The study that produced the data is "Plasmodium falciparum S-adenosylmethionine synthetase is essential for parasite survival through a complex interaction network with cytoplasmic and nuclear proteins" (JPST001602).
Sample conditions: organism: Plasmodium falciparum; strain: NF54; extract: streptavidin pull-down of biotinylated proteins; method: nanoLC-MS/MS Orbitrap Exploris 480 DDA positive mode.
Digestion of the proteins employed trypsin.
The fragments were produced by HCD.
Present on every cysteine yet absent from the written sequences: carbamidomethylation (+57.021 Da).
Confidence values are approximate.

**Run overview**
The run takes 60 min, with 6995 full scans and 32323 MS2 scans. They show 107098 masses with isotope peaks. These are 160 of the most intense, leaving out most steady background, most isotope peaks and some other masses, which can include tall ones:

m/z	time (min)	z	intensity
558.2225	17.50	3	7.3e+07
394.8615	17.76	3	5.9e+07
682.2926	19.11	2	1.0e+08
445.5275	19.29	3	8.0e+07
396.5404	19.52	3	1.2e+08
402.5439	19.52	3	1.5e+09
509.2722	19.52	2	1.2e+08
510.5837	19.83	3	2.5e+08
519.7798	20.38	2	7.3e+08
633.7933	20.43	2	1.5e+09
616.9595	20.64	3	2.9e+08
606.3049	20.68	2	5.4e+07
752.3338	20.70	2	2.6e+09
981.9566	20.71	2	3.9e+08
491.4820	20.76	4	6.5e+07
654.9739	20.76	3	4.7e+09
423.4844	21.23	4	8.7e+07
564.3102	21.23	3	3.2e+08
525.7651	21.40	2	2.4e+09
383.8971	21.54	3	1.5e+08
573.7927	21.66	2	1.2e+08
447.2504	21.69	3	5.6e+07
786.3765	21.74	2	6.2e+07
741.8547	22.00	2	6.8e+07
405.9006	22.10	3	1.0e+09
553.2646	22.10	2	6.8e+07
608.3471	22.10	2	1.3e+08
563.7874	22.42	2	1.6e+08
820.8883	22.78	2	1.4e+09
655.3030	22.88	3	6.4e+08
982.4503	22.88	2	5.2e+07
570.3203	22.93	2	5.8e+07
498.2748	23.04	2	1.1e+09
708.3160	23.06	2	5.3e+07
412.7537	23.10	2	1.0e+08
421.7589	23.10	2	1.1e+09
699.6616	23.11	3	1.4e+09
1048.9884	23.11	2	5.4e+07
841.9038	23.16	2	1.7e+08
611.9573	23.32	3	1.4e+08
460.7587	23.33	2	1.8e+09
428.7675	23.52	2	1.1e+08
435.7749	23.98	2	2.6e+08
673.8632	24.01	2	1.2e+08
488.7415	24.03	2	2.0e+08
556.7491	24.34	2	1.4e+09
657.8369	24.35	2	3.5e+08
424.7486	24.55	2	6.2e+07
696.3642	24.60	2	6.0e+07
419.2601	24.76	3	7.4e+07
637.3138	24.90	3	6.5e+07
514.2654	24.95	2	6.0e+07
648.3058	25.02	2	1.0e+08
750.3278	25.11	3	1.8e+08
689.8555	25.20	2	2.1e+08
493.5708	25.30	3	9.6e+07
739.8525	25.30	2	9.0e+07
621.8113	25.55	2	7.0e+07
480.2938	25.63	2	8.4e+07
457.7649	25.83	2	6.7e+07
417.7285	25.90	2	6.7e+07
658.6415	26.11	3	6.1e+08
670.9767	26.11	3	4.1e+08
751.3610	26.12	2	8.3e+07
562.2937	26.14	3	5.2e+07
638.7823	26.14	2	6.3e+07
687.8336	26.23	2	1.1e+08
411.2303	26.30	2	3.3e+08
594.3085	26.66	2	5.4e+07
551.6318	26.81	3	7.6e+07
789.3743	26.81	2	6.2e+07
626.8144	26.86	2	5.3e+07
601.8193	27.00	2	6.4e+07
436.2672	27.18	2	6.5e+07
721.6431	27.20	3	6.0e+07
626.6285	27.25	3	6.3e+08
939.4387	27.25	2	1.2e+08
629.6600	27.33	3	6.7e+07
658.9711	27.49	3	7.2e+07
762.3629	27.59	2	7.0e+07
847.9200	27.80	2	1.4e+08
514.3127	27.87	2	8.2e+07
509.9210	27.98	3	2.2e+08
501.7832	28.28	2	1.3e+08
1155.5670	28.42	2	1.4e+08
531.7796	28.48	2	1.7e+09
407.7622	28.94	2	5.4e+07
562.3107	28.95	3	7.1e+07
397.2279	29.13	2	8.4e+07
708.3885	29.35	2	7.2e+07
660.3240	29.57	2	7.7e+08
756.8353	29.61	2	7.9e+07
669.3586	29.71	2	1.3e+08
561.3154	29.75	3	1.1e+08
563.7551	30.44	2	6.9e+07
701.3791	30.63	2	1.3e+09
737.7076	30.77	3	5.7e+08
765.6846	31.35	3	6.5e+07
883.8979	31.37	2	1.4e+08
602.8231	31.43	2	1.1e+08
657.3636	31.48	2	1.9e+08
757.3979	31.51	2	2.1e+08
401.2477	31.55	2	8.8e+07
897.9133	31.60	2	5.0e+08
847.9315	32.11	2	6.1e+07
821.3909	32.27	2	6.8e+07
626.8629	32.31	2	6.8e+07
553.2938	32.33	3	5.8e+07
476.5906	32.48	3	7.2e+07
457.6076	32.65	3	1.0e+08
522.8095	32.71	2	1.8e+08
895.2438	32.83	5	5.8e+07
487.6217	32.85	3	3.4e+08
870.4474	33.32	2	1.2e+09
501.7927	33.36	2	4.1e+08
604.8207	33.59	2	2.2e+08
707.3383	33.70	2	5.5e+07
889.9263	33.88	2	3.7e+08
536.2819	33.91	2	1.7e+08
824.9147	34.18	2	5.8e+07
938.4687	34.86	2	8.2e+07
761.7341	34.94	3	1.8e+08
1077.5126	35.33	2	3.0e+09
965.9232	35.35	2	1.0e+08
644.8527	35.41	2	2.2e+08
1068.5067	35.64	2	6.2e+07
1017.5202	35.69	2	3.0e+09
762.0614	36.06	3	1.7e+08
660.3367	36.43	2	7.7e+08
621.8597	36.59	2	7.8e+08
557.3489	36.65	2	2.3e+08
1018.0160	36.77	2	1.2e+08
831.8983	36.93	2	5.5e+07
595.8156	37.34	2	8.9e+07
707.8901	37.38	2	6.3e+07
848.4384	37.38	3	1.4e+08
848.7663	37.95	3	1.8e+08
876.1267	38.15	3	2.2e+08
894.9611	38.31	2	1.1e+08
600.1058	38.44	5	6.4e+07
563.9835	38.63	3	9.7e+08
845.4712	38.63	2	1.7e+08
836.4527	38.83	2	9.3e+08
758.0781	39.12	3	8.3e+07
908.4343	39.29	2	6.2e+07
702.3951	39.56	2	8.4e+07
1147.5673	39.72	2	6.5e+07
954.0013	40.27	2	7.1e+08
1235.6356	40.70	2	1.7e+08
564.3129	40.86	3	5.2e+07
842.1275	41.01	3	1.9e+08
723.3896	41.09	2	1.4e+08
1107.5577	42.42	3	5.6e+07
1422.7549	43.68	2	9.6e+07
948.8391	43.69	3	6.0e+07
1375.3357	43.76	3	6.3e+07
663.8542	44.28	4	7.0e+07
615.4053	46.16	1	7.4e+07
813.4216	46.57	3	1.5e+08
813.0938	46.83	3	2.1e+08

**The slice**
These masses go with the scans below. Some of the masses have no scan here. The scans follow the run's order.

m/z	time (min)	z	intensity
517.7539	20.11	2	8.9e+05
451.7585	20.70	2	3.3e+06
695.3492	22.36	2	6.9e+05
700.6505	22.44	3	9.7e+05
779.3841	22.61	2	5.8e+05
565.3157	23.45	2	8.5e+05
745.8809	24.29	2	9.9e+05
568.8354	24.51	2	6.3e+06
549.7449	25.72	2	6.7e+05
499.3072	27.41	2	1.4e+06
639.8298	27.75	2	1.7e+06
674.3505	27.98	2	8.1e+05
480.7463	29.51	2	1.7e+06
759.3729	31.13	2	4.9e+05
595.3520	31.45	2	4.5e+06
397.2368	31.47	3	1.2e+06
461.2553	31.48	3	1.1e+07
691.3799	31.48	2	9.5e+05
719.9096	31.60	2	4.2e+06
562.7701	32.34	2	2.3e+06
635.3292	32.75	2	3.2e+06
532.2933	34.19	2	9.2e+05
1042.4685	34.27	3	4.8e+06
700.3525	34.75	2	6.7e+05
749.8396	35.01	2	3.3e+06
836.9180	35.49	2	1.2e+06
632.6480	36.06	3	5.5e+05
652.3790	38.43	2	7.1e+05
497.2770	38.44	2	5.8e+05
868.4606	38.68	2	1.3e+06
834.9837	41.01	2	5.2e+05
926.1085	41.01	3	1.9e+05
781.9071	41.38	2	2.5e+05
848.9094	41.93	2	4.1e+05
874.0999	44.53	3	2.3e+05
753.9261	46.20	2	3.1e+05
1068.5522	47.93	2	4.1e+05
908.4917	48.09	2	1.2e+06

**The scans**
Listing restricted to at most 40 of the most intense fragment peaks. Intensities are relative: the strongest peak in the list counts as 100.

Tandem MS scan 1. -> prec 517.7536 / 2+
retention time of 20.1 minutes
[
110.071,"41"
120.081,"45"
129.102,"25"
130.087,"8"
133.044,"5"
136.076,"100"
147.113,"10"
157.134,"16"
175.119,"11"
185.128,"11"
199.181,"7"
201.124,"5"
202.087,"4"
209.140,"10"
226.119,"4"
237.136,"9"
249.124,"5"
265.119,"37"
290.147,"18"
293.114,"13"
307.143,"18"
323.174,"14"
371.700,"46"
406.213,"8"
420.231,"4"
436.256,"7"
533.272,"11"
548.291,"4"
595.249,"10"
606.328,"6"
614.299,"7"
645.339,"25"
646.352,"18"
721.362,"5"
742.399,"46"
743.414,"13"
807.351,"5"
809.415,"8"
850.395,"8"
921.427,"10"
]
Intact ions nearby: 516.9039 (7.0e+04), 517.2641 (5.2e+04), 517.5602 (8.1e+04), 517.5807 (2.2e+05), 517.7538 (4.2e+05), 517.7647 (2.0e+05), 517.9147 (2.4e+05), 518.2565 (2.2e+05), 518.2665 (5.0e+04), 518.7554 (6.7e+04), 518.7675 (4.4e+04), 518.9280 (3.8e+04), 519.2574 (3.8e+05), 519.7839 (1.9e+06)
Best match: YEPPQICK
P(correct): 99%
Assignments: 136.076 is Y immonium, 742.399 is y6, 371.700 is y6^2+, 265.119 is a2, 129.102 is y1-H2O, 645.339 is y5, 307.143 is y2, 323.174 is y5^2+, 293.114 is b2, 147.113 is y1, 130.087 is y1-NH3, 436.256 is internal PPQI, 133.044 is C(cam) immonium, 548.291 is y4, 226.119 is internal PQ, 420.231 is y3

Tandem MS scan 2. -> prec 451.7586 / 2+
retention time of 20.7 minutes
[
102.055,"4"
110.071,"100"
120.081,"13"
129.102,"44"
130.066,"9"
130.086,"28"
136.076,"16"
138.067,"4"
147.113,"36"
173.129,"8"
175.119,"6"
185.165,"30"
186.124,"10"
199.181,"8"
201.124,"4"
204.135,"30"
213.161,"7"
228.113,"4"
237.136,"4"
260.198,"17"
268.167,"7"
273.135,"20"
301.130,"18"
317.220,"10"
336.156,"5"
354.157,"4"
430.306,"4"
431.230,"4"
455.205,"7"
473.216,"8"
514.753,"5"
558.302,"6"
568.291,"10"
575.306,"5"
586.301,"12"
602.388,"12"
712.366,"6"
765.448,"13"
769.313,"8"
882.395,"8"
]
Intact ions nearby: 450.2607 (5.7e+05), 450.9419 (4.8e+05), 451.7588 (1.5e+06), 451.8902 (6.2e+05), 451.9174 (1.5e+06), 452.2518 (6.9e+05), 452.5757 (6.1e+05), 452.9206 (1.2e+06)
Best match: HYATLLGK
P(correct): 99%
Assignments: 110.071 is H immonium, 129.102 is y1-H2O, 147.113 is y1, 204.135 is y2, 130.086 is y1-NH3, 273.135 is a2, 301.130 is b2, 136.076 is Y immonium, 765.448 is y7, 602.388 is y6, 586.301 is b5, 186.124 is y2-H2O, 568.291 is b5-H2O, 317.220 is y3, 473.216 is b4, 455.205 is b4-H2O, 558.302 is a5, 336.156 is internal YAT, 354.157 is b3-H2O, 430.306 is y4

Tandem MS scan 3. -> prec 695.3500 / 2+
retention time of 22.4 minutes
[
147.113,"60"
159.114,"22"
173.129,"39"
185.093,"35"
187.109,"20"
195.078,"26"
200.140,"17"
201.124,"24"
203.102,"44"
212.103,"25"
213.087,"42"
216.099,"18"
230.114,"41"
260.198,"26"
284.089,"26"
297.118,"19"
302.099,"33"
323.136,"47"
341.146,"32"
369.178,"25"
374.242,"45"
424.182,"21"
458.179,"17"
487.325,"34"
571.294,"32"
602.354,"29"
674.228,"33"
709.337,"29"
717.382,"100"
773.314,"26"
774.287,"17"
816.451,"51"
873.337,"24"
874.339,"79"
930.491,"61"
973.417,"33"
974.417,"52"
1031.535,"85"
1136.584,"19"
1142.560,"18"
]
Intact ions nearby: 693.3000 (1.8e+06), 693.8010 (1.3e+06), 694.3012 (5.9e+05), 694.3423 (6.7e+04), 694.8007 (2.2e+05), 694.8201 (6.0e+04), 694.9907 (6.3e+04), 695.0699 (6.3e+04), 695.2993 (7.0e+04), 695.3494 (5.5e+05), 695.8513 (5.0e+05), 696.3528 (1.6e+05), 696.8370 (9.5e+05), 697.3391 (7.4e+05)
Best match: ETQTNVDDINIK
P(correct): 99%
Assignments: 717.382 is y6, 1031.535 is y9, 930.491 is y8, 147.113 is y1, 816.451 is y7, 374.242 is y3, 203.102 is a2, 213.087 is b2-H2O, 230.114 is internal TQ, 487.325 is y4, 571.294 is y10-H2O^2+, 341.146 is b3-H2O, 602.354 is y5, 260.198 is y2, 212.103 is internal TQ-H2O, 216.099 is internal TN, 1142.560 is y10-NH3

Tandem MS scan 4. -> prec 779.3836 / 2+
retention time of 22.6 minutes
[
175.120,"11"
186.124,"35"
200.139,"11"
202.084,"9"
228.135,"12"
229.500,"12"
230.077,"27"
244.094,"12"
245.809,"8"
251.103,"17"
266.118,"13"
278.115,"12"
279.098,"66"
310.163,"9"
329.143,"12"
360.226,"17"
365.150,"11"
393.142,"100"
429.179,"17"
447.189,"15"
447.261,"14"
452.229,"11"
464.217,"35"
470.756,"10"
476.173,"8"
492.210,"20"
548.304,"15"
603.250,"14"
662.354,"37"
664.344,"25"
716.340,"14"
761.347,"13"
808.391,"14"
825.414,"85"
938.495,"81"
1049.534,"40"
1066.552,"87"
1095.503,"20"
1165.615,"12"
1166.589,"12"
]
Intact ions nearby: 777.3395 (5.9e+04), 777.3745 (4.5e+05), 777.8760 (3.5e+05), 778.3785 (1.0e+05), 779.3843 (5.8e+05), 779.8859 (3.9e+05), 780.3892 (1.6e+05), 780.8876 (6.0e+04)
Best match: YDNVQIYNTSNVK
P(correct): 99%
Assignments: 393.142 is b3, 1066.552 is y9, 825.414 is y7, 938.495 is y8, 279.098 is b2, 1049.534 is y9-NH3, 662.354 is y6, 464.217 is a4, 230.077 is internal DN, 492.210 is b4, 251.103 is a2, 360.226 is y3, 548.304 is y5, 603.250 is b5-NH3, 447.261 is y4, 808.391 is y7-NH3, 278.115 is internal YN, 1165.615 is y10, 228.135 is internal VQ, 200.139 is internal VQ-CO, 365.150 is a3, 202.084 is internal SN

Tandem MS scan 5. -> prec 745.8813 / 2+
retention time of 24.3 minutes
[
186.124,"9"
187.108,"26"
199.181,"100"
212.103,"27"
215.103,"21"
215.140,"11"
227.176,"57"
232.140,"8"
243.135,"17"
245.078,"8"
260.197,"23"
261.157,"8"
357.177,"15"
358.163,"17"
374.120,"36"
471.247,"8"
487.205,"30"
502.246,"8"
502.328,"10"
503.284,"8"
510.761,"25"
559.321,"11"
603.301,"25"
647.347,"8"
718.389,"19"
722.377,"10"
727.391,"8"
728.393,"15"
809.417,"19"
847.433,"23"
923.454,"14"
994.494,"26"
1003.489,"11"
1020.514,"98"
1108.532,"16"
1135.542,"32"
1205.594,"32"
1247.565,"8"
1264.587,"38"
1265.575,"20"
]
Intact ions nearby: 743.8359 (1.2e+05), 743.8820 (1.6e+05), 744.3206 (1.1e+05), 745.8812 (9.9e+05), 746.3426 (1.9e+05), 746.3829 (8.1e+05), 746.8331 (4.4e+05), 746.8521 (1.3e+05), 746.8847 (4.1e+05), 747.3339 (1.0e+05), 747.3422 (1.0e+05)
Best match: ILEDPNSYNNALK
P(correct): 99%
Assignments: 199.181 is a2, 1020.514 is y9, 227.176 is b2, 1264.587 is y11, 1135.542 is y10, 212.103 is internal PN, 510.761 is y9^2+, 260.197 is y2, 809.417 is y7, 243.135 is internal LE, 358.163 is internal LED, 923.454 is y8, 215.140 is internal LE-CO, 1003.489 is y9-NH3, 559.321 is y5, 471.247 is b4, 245.078 is internal ED, 1247.565 is y11-NH3, 502.246 is y9-NH3^2+

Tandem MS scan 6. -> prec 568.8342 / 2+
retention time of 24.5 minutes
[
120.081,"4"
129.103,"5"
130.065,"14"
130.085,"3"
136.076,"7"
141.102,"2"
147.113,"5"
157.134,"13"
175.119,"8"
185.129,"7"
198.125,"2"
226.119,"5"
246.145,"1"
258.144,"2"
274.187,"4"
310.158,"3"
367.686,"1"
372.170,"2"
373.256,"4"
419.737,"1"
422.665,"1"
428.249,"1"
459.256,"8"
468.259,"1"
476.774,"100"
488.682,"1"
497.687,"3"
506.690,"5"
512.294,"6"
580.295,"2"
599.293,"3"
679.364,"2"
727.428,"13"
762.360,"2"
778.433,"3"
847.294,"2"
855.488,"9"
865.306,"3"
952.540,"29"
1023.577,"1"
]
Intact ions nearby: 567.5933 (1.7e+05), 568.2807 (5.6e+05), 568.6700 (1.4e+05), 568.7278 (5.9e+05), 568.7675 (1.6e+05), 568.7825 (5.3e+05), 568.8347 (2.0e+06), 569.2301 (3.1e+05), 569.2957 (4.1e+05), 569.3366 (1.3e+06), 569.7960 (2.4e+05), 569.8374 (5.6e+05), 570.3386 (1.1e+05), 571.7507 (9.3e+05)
Best match: LAPQK(bio)VVR
P(correct): 90%
Assignments: 476.774 is y6^2+, 952.540 is y6, 157.134 is a2, 727.428 is y4, 855.488 is y5, 175.119 is y1, 185.129 is b2, 512.294 is y7^2+, 226.119 is internal PQ, 373.256 is y3, 274.187 is y2, 778.433 is internal PQK(bio)VV, 580.295 is internal PQK(bio), 679.364 is internal PQK(bio)V, 198.125 is internal PQ-CO, 428.249 is y5^2+, 419.737 is y5-NH3^2+, 1023.577 is y7, 468.259 is y6-NH3^2+

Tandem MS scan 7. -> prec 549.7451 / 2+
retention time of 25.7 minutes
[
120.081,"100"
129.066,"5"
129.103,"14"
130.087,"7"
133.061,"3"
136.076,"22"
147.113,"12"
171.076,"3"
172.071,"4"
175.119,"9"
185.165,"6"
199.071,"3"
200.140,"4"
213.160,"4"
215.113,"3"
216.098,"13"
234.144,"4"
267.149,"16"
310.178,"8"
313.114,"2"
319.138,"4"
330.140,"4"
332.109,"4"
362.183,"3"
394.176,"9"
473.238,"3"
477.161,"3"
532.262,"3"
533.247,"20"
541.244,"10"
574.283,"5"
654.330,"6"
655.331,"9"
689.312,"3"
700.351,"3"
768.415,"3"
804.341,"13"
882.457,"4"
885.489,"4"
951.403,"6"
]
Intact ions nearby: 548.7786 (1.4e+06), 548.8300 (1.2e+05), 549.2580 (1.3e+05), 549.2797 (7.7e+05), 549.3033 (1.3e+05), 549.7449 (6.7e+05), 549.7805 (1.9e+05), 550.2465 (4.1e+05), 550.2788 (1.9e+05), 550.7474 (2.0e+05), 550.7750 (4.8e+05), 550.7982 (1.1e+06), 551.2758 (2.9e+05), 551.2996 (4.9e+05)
Best match: FFDDTYYK
P(correct): 99%
Assignments: 120.081 is F immonium, 136.076 is Y immonium, 267.149 is a2, 129.103 is y1-H2O, 804.341 is y6, 147.113 is y1, 310.178 is y2, 130.087 is y1-NH3, 951.403 is y7, 574.283 is y4, 332.109 is internal DDT, 473.238 is y3, 689.312 is y5

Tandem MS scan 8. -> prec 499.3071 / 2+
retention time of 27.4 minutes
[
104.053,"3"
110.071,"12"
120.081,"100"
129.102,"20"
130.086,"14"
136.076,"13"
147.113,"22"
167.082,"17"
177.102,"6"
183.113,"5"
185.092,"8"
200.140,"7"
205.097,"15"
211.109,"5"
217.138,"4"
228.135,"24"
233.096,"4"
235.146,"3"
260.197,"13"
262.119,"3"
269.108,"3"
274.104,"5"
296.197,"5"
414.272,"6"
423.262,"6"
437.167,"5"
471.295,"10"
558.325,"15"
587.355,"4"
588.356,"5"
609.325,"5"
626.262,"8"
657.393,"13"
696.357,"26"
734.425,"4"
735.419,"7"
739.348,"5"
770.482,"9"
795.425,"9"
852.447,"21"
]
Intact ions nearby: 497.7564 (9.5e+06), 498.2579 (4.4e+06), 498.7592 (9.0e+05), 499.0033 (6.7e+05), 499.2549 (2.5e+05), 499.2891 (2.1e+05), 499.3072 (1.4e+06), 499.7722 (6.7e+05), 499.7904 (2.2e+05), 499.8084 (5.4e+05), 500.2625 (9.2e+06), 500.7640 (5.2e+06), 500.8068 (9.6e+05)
Best match: LNIVSPNLK
P(correct): 99%
Assignments: 228.135 is b2, 147.113 is y1, 129.102 is y1-H2O, 558.325 is y5, 130.086 is y1-NH3, 657.393 is y6, 260.197 is y2, 471.295 is y4, 770.482 is y7, 200.140 is a2, 423.262 is b4-NH3, 211.109 is b2-NH3

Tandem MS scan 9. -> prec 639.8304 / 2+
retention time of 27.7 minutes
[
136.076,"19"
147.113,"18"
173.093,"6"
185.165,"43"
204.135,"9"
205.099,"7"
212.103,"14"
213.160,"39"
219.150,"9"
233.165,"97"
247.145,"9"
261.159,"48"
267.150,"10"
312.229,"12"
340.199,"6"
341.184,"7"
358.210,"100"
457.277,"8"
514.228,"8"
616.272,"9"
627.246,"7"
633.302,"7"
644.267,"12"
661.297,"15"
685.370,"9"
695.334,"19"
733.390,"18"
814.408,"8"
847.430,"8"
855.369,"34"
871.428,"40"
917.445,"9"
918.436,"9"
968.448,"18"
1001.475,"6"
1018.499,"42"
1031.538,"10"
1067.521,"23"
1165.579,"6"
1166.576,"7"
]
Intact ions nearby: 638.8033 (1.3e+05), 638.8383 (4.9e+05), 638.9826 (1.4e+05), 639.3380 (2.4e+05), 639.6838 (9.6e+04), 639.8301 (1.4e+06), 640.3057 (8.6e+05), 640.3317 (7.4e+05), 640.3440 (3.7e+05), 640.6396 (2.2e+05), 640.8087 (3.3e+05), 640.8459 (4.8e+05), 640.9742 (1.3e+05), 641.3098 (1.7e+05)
Best match: LFFGENNVPNK
P(correct): 99%
Assignments: 358.210 is y3, 233.165 is a2, 261.159 is b2, 1018.499 is b9, 871.428 is y8, 147.113 is y1, 212.103 is internal PN, 685.370 is y6, 814.408 is y7, 457.277 is y4, 205.099 is internal FG, 341.184 is y3-NH3, 340.199 is y3-H2O, 1001.475 is b9-NH3
Further peaks fit a co-eluting peptide: IVVICGYGDVGK [z=2] - 204.135 is y2, 213.160 is b2, 312.229 is b3, 695.334 is y7, 855.369 is y8, 968.448 is y9, 1067.521 is y10

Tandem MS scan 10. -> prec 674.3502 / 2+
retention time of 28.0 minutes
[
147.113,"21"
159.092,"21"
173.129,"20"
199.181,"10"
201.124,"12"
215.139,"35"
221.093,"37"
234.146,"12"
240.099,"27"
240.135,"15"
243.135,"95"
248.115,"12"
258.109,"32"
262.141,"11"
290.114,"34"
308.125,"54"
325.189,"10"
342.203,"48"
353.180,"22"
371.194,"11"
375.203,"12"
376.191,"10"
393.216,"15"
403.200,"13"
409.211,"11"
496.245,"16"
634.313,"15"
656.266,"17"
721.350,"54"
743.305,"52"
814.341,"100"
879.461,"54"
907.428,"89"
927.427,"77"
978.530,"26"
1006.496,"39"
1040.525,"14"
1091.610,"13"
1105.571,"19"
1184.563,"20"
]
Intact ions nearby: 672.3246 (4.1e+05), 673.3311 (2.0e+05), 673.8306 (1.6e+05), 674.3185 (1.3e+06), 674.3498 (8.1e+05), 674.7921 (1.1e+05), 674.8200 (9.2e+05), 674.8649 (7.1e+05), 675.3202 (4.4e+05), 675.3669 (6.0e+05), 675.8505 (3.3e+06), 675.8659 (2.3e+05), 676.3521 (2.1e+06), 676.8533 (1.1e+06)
Best match: LEVVWSTTEQR
P(correct): 99%
Assignments: 243.135 is b2, 907.428 is y7, 721.350 is y6, 342.203 is b3, 1006.496 is y8, 215.139 is a2, 159.092 is W immonium, 1105.571 is y9, 634.313 is y5
Further peaks fit a co-eluting peptide: YGSLLASCSFDK [z=2] - 147.113 is y1, 221.093 is b2, 262.141 is y2, 308.125 is b3, 409.211 is y3, 496.245 is y4, 743.305 is y6, 814.341 is y7, 927.427 is y8, 1184.563 is y11

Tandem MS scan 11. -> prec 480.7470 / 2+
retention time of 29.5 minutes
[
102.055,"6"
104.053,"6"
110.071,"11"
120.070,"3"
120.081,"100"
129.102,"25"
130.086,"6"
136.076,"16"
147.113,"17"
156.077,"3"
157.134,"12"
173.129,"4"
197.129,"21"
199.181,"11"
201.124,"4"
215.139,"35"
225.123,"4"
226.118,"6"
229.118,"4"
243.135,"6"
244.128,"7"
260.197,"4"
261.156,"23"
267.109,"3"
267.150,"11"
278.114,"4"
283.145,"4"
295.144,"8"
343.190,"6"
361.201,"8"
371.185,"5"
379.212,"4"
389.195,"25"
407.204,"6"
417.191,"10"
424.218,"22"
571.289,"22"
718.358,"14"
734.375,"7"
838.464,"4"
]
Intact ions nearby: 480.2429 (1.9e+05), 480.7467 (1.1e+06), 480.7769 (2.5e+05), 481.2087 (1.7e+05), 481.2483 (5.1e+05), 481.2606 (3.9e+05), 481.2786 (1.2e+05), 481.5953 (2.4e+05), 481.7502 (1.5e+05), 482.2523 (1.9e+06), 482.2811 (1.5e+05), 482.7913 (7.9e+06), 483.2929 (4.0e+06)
Best match: ELFFYNK
P(correct): 99%
Assignments: 120.081 is F immonium, 215.139 is a2, 129.102 is y1-H2O, 261.156 is y2, 571.289 is y4, 424.218 is y3, 147.113 is y1, 136.076 is Y immonium, 718.358 is y5, 267.150 is internal FF-CO, 295.144 is internal FF, 244.128 is y2-NH3, 130.086 is y1-NH3, 102.055 is a1, 243.135 is b2, 278.114 is internal YN, 225.123 is b2-H2O

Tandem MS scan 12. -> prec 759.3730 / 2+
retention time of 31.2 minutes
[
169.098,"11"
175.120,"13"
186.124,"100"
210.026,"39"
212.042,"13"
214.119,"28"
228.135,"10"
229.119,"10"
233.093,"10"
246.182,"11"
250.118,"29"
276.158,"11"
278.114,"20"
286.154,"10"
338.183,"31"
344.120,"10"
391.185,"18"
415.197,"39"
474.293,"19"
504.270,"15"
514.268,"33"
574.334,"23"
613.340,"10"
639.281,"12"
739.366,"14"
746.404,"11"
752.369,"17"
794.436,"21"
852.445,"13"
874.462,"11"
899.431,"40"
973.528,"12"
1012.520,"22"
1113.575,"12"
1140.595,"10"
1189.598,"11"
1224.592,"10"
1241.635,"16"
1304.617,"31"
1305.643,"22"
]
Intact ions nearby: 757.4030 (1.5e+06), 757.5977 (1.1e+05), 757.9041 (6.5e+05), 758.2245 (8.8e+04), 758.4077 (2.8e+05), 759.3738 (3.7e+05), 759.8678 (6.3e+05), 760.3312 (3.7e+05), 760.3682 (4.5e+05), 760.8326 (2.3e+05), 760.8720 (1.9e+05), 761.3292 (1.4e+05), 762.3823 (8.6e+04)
Best match: NVDSEVQEIIDEK
P(correct): 99%
Assignments: 186.124 is a2, 1304.617 is y11, 214.119 is b2, 391.185 is y3, 504.270 is y4, 973.528 is y8, 874.462 is y7, 276.158 is y2, 746.404 is y6, 1189.598 is y10, 1224.592 is b11-H2O

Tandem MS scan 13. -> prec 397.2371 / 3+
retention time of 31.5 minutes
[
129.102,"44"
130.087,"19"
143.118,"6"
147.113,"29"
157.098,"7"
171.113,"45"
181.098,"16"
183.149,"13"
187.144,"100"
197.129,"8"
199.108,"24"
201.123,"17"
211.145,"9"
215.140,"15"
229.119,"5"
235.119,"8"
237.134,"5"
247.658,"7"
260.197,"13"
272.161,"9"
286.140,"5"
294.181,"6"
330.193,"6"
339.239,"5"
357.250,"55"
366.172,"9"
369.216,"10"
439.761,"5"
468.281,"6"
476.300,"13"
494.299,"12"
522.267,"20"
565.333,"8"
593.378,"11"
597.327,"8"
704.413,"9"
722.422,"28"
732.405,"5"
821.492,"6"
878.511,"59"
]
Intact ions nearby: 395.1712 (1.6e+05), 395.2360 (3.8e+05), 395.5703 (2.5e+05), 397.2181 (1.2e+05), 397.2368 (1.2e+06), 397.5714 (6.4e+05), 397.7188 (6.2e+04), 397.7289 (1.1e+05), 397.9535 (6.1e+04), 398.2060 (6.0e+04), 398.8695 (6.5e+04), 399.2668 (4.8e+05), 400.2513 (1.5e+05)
Best match: PTLGVEVHPLK
P(correct): 99%
Assignments: 187.144 is internal TL-CO, 878.511 is y8, 357.250 is y3, 171.113 is a2, 129.102 is y1-H2O, 147.113 is y1, 722.422 is y6, 199.108 is b2, 130.087 is y1-NH3, 201.123 is internal VE-CO, 181.098 is b2-H2O, 215.140 is internal TL, 183.149 is internal PL-CO, 260.197 is y2, 476.300 is y4-H2O, 593.378 is y5, 369.216 is b4, 704.413 is y6-H2O, 211.145 is internal PL, 272.161 is internal TLG, 235.119 is internal HP, 597.327 is b6, 197.129 is internal TL-H2O, 247.658 is y4^2+, 157.098 is internal GV, 294.181 is b3-H2O, 468.281 is b5, 821.492 is y7, 286.140 is internal GVE, 237.134 is internal VH, 439.761 is y8^2+, 229.119 is internal VE, 339.239 is y3-H2O

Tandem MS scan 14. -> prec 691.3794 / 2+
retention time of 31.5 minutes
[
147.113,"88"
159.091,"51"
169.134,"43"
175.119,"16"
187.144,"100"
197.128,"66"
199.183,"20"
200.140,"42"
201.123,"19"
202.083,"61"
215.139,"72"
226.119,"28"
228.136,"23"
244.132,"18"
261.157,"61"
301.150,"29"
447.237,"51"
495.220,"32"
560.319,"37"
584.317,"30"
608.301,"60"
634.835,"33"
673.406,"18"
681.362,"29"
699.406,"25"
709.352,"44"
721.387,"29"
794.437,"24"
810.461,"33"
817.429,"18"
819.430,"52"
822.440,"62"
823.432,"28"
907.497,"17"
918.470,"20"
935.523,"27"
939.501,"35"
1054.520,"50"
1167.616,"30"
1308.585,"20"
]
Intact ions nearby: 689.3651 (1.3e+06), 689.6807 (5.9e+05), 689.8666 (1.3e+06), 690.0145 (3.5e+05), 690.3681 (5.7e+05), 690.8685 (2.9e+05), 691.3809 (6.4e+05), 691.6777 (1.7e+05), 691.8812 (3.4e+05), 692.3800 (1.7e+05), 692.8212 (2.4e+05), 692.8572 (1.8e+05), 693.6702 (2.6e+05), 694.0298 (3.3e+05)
Best match: LTLDEHLIWNK
P(correct): 99%
Assignments: 187.144 is a2, 147.113 is y1, 215.139 is b2, 197.128 is b2-H2O, 822.440 is b7, 261.157 is y2, 447.237 is y3, 159.091 is W immonium, 1054.520 is y8, 709.352 is b6, 560.319 is y4, 939.501 is y7, 810.461 is y6, 634.835 is y10^2+, 495.220 is internal LDEH, 1167.616 is y9, 584.317 is y9^2+, 681.362 is a6, 935.523 is b8, 794.437 is a7, 673.406 is y5, 244.132 is y2-NH3

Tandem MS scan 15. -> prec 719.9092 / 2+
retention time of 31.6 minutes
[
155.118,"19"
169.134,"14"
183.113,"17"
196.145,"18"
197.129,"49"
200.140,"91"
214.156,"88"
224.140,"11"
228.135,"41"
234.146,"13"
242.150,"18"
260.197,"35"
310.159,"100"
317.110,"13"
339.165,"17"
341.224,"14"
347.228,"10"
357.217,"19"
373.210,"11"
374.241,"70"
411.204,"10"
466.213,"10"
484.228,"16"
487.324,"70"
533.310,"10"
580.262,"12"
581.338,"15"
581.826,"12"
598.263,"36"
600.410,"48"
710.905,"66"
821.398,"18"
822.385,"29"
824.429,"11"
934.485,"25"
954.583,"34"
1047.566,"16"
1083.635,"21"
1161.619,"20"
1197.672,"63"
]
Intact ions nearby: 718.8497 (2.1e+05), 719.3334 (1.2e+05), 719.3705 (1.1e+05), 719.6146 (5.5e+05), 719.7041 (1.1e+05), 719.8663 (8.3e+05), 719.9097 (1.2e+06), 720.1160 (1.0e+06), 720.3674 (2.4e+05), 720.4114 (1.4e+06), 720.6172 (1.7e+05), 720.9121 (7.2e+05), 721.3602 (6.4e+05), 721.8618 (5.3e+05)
Best match: none found

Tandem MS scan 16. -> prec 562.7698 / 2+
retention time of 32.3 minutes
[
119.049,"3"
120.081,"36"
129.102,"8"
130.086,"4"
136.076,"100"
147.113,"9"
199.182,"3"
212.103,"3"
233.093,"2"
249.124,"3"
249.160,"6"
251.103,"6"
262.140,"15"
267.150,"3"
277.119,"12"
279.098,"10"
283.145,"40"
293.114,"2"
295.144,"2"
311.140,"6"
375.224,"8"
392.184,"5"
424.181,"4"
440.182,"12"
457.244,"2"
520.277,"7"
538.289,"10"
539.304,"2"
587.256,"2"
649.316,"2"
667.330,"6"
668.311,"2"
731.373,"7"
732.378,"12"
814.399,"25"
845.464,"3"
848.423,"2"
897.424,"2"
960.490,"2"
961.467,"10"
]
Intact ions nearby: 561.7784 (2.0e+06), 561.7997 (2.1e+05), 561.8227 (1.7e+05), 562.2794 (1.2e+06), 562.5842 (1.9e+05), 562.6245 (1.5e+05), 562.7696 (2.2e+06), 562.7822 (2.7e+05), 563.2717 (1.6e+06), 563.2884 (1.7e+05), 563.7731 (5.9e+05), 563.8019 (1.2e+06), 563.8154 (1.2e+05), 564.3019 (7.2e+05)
Best match: YFFEYIDK
P(correct): 99%
Assignments: 136.076 is Y immonium, 283.145 is a2, 120.081 is F immonium, 814.399 is y6, 262.140 is y2, 277.119 is internal FE, 440.182 is internal FEY, 961.467 is y7, 538.289 is y4, 147.113 is y1, 375.224 is y3, 129.102 is y1-H2O, 520.277 is y4-H2O, 667.330 is y5, 311.140 is b2, 392.184 is internal YID, 130.086 is y1-NH3, 267.150 is internal FF-CO, 249.124 is internal FE-CO, 587.256 is b4, 295.144 is internal FF, 293.114 is internal EY, 649.316 is y5-H2O

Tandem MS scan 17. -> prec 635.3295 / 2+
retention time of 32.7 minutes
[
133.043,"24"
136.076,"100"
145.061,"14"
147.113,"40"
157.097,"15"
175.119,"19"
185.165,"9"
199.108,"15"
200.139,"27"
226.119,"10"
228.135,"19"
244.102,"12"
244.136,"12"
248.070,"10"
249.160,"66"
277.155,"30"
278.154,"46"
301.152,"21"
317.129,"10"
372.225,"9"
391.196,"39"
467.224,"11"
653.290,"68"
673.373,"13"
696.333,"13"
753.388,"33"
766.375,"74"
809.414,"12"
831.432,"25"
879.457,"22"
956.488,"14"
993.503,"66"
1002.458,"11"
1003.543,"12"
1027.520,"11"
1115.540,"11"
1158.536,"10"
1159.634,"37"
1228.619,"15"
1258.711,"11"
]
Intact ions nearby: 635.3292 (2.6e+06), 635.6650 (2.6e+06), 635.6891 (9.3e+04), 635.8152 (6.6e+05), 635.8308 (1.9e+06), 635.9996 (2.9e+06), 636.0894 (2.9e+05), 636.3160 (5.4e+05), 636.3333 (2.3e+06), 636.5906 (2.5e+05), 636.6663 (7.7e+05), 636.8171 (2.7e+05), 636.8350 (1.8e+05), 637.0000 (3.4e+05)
Best match: YLNILGEYER
P(correct): 99%
Assignments: 136.076 is Y immonium, 766.375 is y6, 653.290 is y5, 993.503 is y8, 249.160 is a2, 391.196 is b3, 277.155 is b2, 200.139 is internal LN-CO, 879.457 is y7, 175.119 is y1, 228.135 is internal LN, 467.224 is y3

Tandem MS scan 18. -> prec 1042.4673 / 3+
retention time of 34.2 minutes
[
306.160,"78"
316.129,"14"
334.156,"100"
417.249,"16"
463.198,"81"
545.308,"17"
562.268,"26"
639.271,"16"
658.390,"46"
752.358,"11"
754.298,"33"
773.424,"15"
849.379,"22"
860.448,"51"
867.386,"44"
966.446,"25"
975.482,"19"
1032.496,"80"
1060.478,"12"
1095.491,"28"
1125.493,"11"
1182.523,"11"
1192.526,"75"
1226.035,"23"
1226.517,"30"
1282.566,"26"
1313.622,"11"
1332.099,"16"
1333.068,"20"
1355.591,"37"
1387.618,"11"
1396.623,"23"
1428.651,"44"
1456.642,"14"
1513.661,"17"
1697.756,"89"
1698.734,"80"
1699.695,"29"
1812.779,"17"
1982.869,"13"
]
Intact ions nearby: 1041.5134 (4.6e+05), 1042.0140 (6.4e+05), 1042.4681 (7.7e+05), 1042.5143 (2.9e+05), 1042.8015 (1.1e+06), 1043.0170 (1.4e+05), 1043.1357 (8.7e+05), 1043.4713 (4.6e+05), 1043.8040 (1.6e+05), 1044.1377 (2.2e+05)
Best match: FWEVISDEHGIDPSGTYCGDSDLQLER
P(correct): 99%
Assignments: 334.156 is b2, 1697.756 is y15, 463.198 is b3, 1032.496 is y9, 306.160 is a2, 1192.526 is y10, 860.448 is y7, 658.390 is y5, 1428.651 is b12, 1355.591 is y11, 1282.566 is y23^2+, 562.268 is b4, 1396.623 is y25^2+, 1226.035 is y22^2+, 849.379 is y15^2+, 975.482 is y8, 1513.661 is y13, 545.308 is y4, 1812.779 is y16, 417.249 is y3, 1332.099 is y24^2+, 773.424 is y6, 316.129 is internal WE, 1456.642 is y12, 1982.869 is y18, 1060.478 is y19^2+, 1125.493 is b9-H2O, 1182.523 is y21^2+, 1313.622 is b11, 1387.618 is y25-H2O^2+

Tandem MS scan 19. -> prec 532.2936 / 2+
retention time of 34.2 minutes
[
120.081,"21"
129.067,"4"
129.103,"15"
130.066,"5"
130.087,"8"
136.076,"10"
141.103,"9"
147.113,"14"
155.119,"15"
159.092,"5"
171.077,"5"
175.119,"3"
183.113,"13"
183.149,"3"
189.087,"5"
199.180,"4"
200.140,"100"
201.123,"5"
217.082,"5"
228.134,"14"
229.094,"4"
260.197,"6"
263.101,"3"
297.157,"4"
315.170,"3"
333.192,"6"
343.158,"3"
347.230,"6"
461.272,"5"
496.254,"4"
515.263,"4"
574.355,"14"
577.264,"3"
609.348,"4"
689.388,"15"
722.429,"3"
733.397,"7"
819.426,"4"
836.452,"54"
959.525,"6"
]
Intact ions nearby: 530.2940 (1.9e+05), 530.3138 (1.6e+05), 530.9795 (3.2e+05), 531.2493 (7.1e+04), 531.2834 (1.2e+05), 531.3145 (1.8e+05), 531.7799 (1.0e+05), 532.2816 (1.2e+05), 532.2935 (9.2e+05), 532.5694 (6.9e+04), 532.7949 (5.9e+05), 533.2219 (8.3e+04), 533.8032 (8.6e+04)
Best match: NIFDLNSLK
P(correct): 99%
Assignments: 200.140 is a2, 836.452 is y7, 120.081 is F immonium, 129.103 is y1-H2O, 689.388 is y6, 574.355 is y5, 228.134 is b2, 147.113 is y1, 183.113 is internal SL-H2O, 130.087 is y1-NH3, 260.197 is y2, 347.230 is y3, 461.272 is y4, 201.123 is internal SL, 819.426 is y7-NH3, 263.101 is internal FD

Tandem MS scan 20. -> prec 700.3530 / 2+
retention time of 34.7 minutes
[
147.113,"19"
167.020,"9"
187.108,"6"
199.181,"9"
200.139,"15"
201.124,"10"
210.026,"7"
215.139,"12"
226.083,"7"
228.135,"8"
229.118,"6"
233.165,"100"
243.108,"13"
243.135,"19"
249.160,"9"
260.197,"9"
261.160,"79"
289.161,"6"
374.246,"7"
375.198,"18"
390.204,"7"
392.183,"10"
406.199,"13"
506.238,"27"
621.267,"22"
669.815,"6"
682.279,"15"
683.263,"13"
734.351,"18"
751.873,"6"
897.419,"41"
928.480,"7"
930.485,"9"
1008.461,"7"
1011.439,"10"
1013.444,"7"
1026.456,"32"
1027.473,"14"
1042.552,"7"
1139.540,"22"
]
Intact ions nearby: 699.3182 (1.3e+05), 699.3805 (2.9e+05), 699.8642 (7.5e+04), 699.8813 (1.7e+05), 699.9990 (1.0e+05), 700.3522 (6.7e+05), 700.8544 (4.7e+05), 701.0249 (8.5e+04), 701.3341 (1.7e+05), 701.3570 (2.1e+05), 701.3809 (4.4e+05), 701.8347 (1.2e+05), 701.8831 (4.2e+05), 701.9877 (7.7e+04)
Best match: LFIEYIDMNNK
P(correct): 99%
Assignments: 233.165 is a2, 261.160 is b2, 897.419 is y7, 1026.456 is y8, 506.238 is y4, 1139.540 is b9, 621.267 is y5, 147.113 is y1, 243.135 is internal IE, 734.351 is y6, 375.198 is y3, 406.199 is internal IEY, 215.139 is internal IE-CO, 392.183 is internal YID, 201.124 is internal ID-CO, 390.204 is internal FIE, 374.246 is b3, 229.118 is internal ID

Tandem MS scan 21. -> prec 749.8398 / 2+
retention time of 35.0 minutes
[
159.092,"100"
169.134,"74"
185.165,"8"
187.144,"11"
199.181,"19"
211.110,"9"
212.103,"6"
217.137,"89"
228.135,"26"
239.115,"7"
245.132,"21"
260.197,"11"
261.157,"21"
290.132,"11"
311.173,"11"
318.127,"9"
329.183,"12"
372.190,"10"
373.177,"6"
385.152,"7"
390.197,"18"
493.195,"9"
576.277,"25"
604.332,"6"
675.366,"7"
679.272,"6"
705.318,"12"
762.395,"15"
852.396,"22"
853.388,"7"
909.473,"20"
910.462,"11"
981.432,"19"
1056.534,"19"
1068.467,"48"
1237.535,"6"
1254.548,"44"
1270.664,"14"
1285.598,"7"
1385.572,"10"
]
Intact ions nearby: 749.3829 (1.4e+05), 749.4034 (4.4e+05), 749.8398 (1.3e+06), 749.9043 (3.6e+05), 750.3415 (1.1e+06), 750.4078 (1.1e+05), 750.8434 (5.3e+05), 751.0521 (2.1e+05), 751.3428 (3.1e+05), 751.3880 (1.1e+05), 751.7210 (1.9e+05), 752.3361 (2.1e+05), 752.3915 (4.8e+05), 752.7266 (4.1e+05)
Best match: IMWSEFEWENK
P(correct): 99%
Assignments: 159.092 is W immonium, 217.137 is a2, 1068.467 is y8, 1254.548 is y9, 576.277 is y4, 852.396 is y6, 245.132 is b2, 261.157 is y2, 981.432 is y7, 390.197 is y3, 705.318 is y5, 290.132 is internal MW-CO, 1385.572 is y10, 372.190 is y3-H2O, 318.127 is internal MW, 493.195 is internal SEFE, 1237.535 is y9-NH3, 373.177 is y3-NH3

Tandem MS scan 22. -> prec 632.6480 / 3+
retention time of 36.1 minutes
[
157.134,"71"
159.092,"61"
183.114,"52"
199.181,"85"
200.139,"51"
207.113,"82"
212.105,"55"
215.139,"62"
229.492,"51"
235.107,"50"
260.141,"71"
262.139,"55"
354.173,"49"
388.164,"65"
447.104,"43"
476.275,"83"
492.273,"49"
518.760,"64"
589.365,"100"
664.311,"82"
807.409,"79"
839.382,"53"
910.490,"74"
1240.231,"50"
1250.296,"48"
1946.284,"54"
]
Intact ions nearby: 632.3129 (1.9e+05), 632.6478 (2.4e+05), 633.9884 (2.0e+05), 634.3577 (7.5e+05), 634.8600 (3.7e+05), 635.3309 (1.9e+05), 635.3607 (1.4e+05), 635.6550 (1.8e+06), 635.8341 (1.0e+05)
Best match: YSHLYSSFSSFITLDK picked at isotope +1
P(correct): 90%
Assignments: 589.365 is y5, 476.275 is y4, 664.311 is b5, 910.490 is y8, 388.164 is b3, 262.139 is y2

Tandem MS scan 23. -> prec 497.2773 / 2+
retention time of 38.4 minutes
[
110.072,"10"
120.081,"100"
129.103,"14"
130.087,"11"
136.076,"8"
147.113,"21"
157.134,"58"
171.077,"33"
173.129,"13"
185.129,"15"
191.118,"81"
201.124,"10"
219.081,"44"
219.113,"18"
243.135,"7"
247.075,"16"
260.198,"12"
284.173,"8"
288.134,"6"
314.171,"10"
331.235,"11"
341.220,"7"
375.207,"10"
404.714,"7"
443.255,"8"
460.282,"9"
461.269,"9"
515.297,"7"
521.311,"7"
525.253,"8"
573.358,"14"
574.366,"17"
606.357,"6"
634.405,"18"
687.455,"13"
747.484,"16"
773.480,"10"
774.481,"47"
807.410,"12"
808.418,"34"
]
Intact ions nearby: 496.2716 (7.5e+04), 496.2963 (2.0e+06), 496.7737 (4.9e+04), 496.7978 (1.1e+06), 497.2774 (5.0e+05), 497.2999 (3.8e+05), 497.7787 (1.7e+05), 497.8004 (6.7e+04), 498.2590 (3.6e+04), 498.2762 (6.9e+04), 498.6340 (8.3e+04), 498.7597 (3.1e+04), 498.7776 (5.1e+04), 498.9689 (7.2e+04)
Best match: DMIINFLK
P(correct): 70%
Runners-up: something unlisted [30%]
Assignments: 120.081 is F immonium, 219.081 is a2, 147.113 is y1, 247.075 is b2, 747.484 is y6, 129.103 is y1-H2O, 260.198 is y2, 130.087 is y1-NH3, 375.207 is internal INF, 521.311 is y4, 341.220 is internal IIN

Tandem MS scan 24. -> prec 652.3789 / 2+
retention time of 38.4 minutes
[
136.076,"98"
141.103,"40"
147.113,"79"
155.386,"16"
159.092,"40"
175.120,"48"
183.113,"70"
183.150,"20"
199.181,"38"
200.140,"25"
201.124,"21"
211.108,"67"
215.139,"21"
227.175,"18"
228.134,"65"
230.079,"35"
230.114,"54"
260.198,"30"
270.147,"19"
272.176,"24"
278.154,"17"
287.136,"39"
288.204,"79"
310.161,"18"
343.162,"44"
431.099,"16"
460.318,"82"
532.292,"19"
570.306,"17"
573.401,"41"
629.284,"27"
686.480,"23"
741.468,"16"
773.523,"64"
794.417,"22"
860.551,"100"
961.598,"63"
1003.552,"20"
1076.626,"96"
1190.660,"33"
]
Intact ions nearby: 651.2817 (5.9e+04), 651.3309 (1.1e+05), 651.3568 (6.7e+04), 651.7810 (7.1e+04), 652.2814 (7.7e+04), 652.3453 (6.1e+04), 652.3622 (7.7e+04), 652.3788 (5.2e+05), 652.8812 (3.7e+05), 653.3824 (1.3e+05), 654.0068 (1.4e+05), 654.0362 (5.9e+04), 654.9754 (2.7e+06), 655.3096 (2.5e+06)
Best match: LNDTSSLLSLIK
P(correct): 99%
Assignments: 860.551 is y8, 1076.626 is y10, 460.318 is y4, 147.113 is y1, 183.113 is internal SL-H2O, 211.108 is b2-NH3, 228.134 is b2, 773.523 is y7, 961.598 is y9, 343.162 is b3, 573.401 is y5, 199.181 is internal LL-CO, 230.079 is internal ND, 1190.660 is y11, 260.198 is y2, 200.140 is a2, 686.480 is y6, 201.124 is internal SL, 227.175 is internal LL

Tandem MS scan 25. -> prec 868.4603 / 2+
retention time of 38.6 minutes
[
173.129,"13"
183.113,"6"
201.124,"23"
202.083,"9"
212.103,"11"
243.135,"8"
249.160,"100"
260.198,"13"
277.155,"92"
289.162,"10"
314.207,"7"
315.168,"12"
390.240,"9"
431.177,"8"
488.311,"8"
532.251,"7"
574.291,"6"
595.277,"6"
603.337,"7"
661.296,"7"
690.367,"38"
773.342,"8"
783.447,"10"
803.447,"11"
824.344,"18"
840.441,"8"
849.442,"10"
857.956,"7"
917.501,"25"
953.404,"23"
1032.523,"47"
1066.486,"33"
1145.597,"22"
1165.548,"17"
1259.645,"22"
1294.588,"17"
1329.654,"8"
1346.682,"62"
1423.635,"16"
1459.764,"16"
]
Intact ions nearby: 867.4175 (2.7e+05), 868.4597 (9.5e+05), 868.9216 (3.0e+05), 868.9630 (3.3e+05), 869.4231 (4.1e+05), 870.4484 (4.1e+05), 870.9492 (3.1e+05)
Best match: LYISNLDNISDDILK
P(correct): 99%
Assignments: 249.160 is a2, 277.155 is b2, 1346.682 is y12, 1032.523 is y9, 690.367 is y6, 917.501 is y8, 1259.645 is y11, 1145.597 is y10, 1459.764 is y13, 260.198 is y2, 315.168 is internal ISN, 803.447 is y7, 202.083 is internal SN, 390.240 is b3, 1329.654 is y12-NH3, 488.311 is y4, 431.177 is internal ISDD, 603.337 is y5, 574.291 is b5-NH3
Further peaks fit a co-eluting peptide: SLIEEVLEYEQDNR [z=2] - 201.124 is b2, 289.162 is y2, 314.207 is b3, 532.251 is y4, 953.404 is y7, 1066.486 is y8, 1165.548 is y9, 1294.588 is y10, 1423.635 is y11

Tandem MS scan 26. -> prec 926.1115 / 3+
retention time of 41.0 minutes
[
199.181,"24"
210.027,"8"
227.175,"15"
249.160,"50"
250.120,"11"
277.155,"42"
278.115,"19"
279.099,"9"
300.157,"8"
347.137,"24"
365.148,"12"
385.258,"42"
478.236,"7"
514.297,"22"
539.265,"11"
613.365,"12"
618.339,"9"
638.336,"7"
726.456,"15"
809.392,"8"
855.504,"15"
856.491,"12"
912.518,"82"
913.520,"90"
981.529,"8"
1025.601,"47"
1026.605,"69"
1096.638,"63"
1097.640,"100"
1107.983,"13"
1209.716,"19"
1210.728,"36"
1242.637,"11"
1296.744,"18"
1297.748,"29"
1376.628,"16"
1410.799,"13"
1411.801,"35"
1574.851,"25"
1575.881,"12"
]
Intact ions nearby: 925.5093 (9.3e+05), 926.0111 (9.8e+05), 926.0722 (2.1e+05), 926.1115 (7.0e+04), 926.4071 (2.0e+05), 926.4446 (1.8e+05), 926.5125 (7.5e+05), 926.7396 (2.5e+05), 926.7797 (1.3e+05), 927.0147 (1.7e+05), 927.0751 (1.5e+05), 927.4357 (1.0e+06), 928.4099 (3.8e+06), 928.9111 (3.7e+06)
Best match: LLYDEYDYTMNIFNTYVVEDKK
P(correct): 60%
Runners-up: something unlisted [40%]
Assignments: 199.181 is a2, 227.175 is b2, 1242.637 is y10, 618.339 is y5, 981.529 is y8
Further peaks fit a co-eluting peptide: LYYNSLALGELVEPIR [z=2] - 277.155 is b2, 385.258 is y3, 514.297 is y4, 613.365 is y5, 912.518 is y8, 1025.601 is y9, 1096.638 is y10, 1209.716 is y11, 1296.744 is y12, 1410.799 is y13

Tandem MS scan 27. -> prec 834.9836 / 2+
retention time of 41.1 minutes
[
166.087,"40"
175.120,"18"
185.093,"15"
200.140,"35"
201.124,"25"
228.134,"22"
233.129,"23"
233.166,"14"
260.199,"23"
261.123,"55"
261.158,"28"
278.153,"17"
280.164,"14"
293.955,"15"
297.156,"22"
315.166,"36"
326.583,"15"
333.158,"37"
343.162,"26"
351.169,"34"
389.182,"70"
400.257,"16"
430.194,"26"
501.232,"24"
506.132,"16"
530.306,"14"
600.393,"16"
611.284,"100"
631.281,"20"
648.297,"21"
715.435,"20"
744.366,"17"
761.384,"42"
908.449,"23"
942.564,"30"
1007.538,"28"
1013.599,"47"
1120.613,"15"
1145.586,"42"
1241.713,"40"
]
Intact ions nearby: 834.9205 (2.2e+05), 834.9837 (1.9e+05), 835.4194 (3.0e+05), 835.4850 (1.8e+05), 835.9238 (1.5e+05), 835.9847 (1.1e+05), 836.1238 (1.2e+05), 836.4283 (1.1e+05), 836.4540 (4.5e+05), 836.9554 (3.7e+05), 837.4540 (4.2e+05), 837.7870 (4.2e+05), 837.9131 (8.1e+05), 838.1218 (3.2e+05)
Best match: LSNIDLANIDLNLIK
P(correct): 99%
Assignments: 1013.599 is y9, 1241.713 is y11, 315.166 is b3, 942.564 is y8, 430.194 is internal SNID, 343.162 is internal NID, 201.124 is b2, 260.199 is y2, 297.156 is b3-H2O, 715.435 is y6

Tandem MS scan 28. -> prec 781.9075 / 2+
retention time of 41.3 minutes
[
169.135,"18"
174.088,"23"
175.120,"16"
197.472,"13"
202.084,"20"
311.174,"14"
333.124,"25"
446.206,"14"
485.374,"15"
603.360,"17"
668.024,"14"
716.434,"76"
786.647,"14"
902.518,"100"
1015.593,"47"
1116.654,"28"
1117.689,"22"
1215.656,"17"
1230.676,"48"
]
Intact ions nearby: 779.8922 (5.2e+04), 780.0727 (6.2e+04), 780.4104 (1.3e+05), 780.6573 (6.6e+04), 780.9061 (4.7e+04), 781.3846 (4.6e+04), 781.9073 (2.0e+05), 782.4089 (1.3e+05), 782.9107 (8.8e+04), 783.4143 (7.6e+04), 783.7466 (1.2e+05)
Best match: NSMNTLWIESVLR
P(correct): 99%
Assignments: 902.518 is y7, 716.434 is y6, 1230.676 is y10, 1015.593 is y8, 1116.654 is y9, 333.124 is b3, 174.088 is a2, 202.084 is b2, 175.120 is y1

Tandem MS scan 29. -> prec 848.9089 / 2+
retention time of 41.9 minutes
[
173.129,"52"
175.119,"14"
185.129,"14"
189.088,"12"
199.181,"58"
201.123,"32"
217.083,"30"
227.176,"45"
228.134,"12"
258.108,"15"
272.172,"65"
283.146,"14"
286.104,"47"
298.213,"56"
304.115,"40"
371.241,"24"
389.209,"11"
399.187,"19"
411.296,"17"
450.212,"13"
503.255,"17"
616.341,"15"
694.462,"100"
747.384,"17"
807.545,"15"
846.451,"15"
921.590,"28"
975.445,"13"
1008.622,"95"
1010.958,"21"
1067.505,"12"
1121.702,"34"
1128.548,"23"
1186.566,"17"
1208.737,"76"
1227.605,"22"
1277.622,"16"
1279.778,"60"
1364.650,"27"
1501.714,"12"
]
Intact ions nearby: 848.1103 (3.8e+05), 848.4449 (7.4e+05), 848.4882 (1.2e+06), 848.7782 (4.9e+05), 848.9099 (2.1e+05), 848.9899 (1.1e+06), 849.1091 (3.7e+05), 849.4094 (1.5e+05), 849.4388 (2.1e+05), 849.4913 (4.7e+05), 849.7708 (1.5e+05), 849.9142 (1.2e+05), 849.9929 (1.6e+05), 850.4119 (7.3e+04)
Best match: SLFYDFYNNLLCK
P(correct): 60%
Runners-up: something unlisted [40%]
Assignments: 173.129 is a2, 201.123 is b2, 1186.566 is y9
Further peaks fit a co-eluting peptide: SESIASLSNIPLLVPR [z=2] - 175.119 is y1, 217.083 is b2, 272.172 is y2, 304.115 is b3, 371.241 is y3, 694.462 is y6, 807.545 is y7, 921.590 is y8, 1008.622 is y9, 1121.702 is y10, 1208.737 is y11, 1279.778 is y12

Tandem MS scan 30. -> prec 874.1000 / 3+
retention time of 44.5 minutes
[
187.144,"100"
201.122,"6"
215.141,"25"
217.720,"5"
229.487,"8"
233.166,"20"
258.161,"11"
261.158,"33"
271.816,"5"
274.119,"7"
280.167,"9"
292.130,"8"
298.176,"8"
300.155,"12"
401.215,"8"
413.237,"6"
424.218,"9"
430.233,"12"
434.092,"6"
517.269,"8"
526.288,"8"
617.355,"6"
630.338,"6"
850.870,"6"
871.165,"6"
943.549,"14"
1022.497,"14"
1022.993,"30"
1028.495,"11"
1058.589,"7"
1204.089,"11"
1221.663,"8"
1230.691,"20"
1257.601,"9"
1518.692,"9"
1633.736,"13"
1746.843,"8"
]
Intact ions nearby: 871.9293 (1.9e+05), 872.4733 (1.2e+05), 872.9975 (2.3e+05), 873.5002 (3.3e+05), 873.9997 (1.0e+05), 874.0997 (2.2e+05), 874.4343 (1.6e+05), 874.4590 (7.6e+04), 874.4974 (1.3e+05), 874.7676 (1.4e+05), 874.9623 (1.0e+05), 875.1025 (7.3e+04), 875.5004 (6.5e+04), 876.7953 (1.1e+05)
Best match: TIFGSAPSLLDFDEVFDKDVYNK
P(correct): 90%
Assignments: 187.144 is a2, 261.158 is y2, 1022.993 is y17^2+ 13C, 215.141 is b2, 1022.497 is y17^2+, 1633.736 is y13, 1028.495 is y8, 1518.692 is y12, 280.167 is internal PSL-H2O, 424.218 is y3, 401.215 is b4-H2O, 1746.843 is y14, 298.176 is internal PSL, 292.130 is internal FGS, 526.288 is internal PSLLD, 274.119 is internal FGS-H2O, 201.122 is internal SL

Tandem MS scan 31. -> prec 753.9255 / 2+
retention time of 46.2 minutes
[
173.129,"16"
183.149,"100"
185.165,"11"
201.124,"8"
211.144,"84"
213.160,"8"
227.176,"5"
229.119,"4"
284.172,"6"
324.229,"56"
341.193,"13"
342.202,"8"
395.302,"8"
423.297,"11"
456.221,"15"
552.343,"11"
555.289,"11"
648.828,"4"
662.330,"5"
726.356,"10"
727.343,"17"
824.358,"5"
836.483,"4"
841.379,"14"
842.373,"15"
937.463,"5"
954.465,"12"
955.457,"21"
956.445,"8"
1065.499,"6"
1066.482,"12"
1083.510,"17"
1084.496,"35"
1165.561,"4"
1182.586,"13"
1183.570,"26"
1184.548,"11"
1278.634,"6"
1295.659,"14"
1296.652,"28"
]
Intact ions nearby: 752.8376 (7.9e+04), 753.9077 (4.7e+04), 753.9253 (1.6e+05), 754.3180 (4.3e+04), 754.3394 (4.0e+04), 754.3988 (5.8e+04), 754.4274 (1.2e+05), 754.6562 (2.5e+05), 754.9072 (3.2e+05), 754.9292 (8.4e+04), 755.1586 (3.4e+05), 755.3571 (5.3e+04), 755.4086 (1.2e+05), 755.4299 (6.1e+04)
Best match: SILDELVNIYSLK
P(correct): 60%
Runners-up: something unlisted [40%]
Assignments: 173.129 is a2, 201.124 is b2, 836.483 is y7

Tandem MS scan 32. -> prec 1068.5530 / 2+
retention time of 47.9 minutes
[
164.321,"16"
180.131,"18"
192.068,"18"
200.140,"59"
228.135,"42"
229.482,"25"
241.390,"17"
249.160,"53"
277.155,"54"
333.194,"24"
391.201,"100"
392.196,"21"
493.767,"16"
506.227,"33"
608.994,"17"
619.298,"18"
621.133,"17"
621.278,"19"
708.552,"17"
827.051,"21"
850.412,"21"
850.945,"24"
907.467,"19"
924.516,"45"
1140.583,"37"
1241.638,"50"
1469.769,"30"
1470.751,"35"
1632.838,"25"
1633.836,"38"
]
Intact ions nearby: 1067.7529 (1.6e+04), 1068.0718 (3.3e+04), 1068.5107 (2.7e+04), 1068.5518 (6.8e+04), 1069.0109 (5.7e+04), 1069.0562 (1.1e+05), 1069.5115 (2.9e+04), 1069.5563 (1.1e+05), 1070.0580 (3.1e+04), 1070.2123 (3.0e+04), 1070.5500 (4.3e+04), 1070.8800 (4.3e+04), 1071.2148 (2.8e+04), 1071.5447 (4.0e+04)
Best match: YINIYDITSEGPLSFLYK
P(correct): 90%
Assignments: 391.201 is b3, 200.140 is internal IN-CO, 277.155 is b2, 249.160 is a2, 1241.638 is y11, 924.516 is y8, 228.135 is internal IN, 1633.836 is y14 13C, 1140.583 is y10, 506.227 is internal NIYD, 1469.769 is y13, 1632.838 is y14

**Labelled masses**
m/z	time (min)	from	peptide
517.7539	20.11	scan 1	YEPPQICK
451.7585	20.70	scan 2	HYATLLGK
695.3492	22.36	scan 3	ETQTNVDDINIK
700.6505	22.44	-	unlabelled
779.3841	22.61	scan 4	YDNVQIYNTSNVK
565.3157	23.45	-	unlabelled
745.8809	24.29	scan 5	ILEDPNSYNNALK
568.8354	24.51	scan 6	LAPQK(bio)VVR
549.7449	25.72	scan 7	FFDDTYYK
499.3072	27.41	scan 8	LNIVSPNLK
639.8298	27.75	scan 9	LFFGENNVPNK
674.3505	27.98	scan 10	LEVVWSTTEQR
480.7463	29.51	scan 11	ELFFYNK
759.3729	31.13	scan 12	NVDSEVQEIIDEK
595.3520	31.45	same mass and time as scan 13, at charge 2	PTLGVEVHPLK
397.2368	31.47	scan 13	PTLGVEVHPLK
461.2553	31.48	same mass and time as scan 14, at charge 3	LTLDEHLIWNK
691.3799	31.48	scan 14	LTLDEHLIWNK
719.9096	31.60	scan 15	unlabelled
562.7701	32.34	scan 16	YFFEYIDK
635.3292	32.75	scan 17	YLNILGEYER
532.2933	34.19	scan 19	NIFDLNSLK
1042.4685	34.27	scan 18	FWEVISDEHGIDPSGTYCGDSDLQLER
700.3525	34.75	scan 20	LFIEYIDMNNK
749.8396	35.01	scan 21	IMWSEFEWENK
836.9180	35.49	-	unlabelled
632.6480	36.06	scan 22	YSHLYSSFSSFITLDK picked at isotope +1
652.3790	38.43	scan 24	LNDTSSLLSLIK
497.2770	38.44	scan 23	DMIINFLK (uncertain)
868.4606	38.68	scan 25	LYISNLDNISDDILK
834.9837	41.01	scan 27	LSNIDLANIDLNLIK
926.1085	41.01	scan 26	LLYDEYDYTMNIFNTYVVEDKK (uncertain)
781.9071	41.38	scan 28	NSMNTLWIESVLR
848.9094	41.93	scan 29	SLFYDFYNNLLCK (uncertain)
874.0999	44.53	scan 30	TIFGSAPSLLDFDEVFDKDVYNK
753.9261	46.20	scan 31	SILDELVNIYSLK (uncertain)
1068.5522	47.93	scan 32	YINIYDITSEGPLSFLYK
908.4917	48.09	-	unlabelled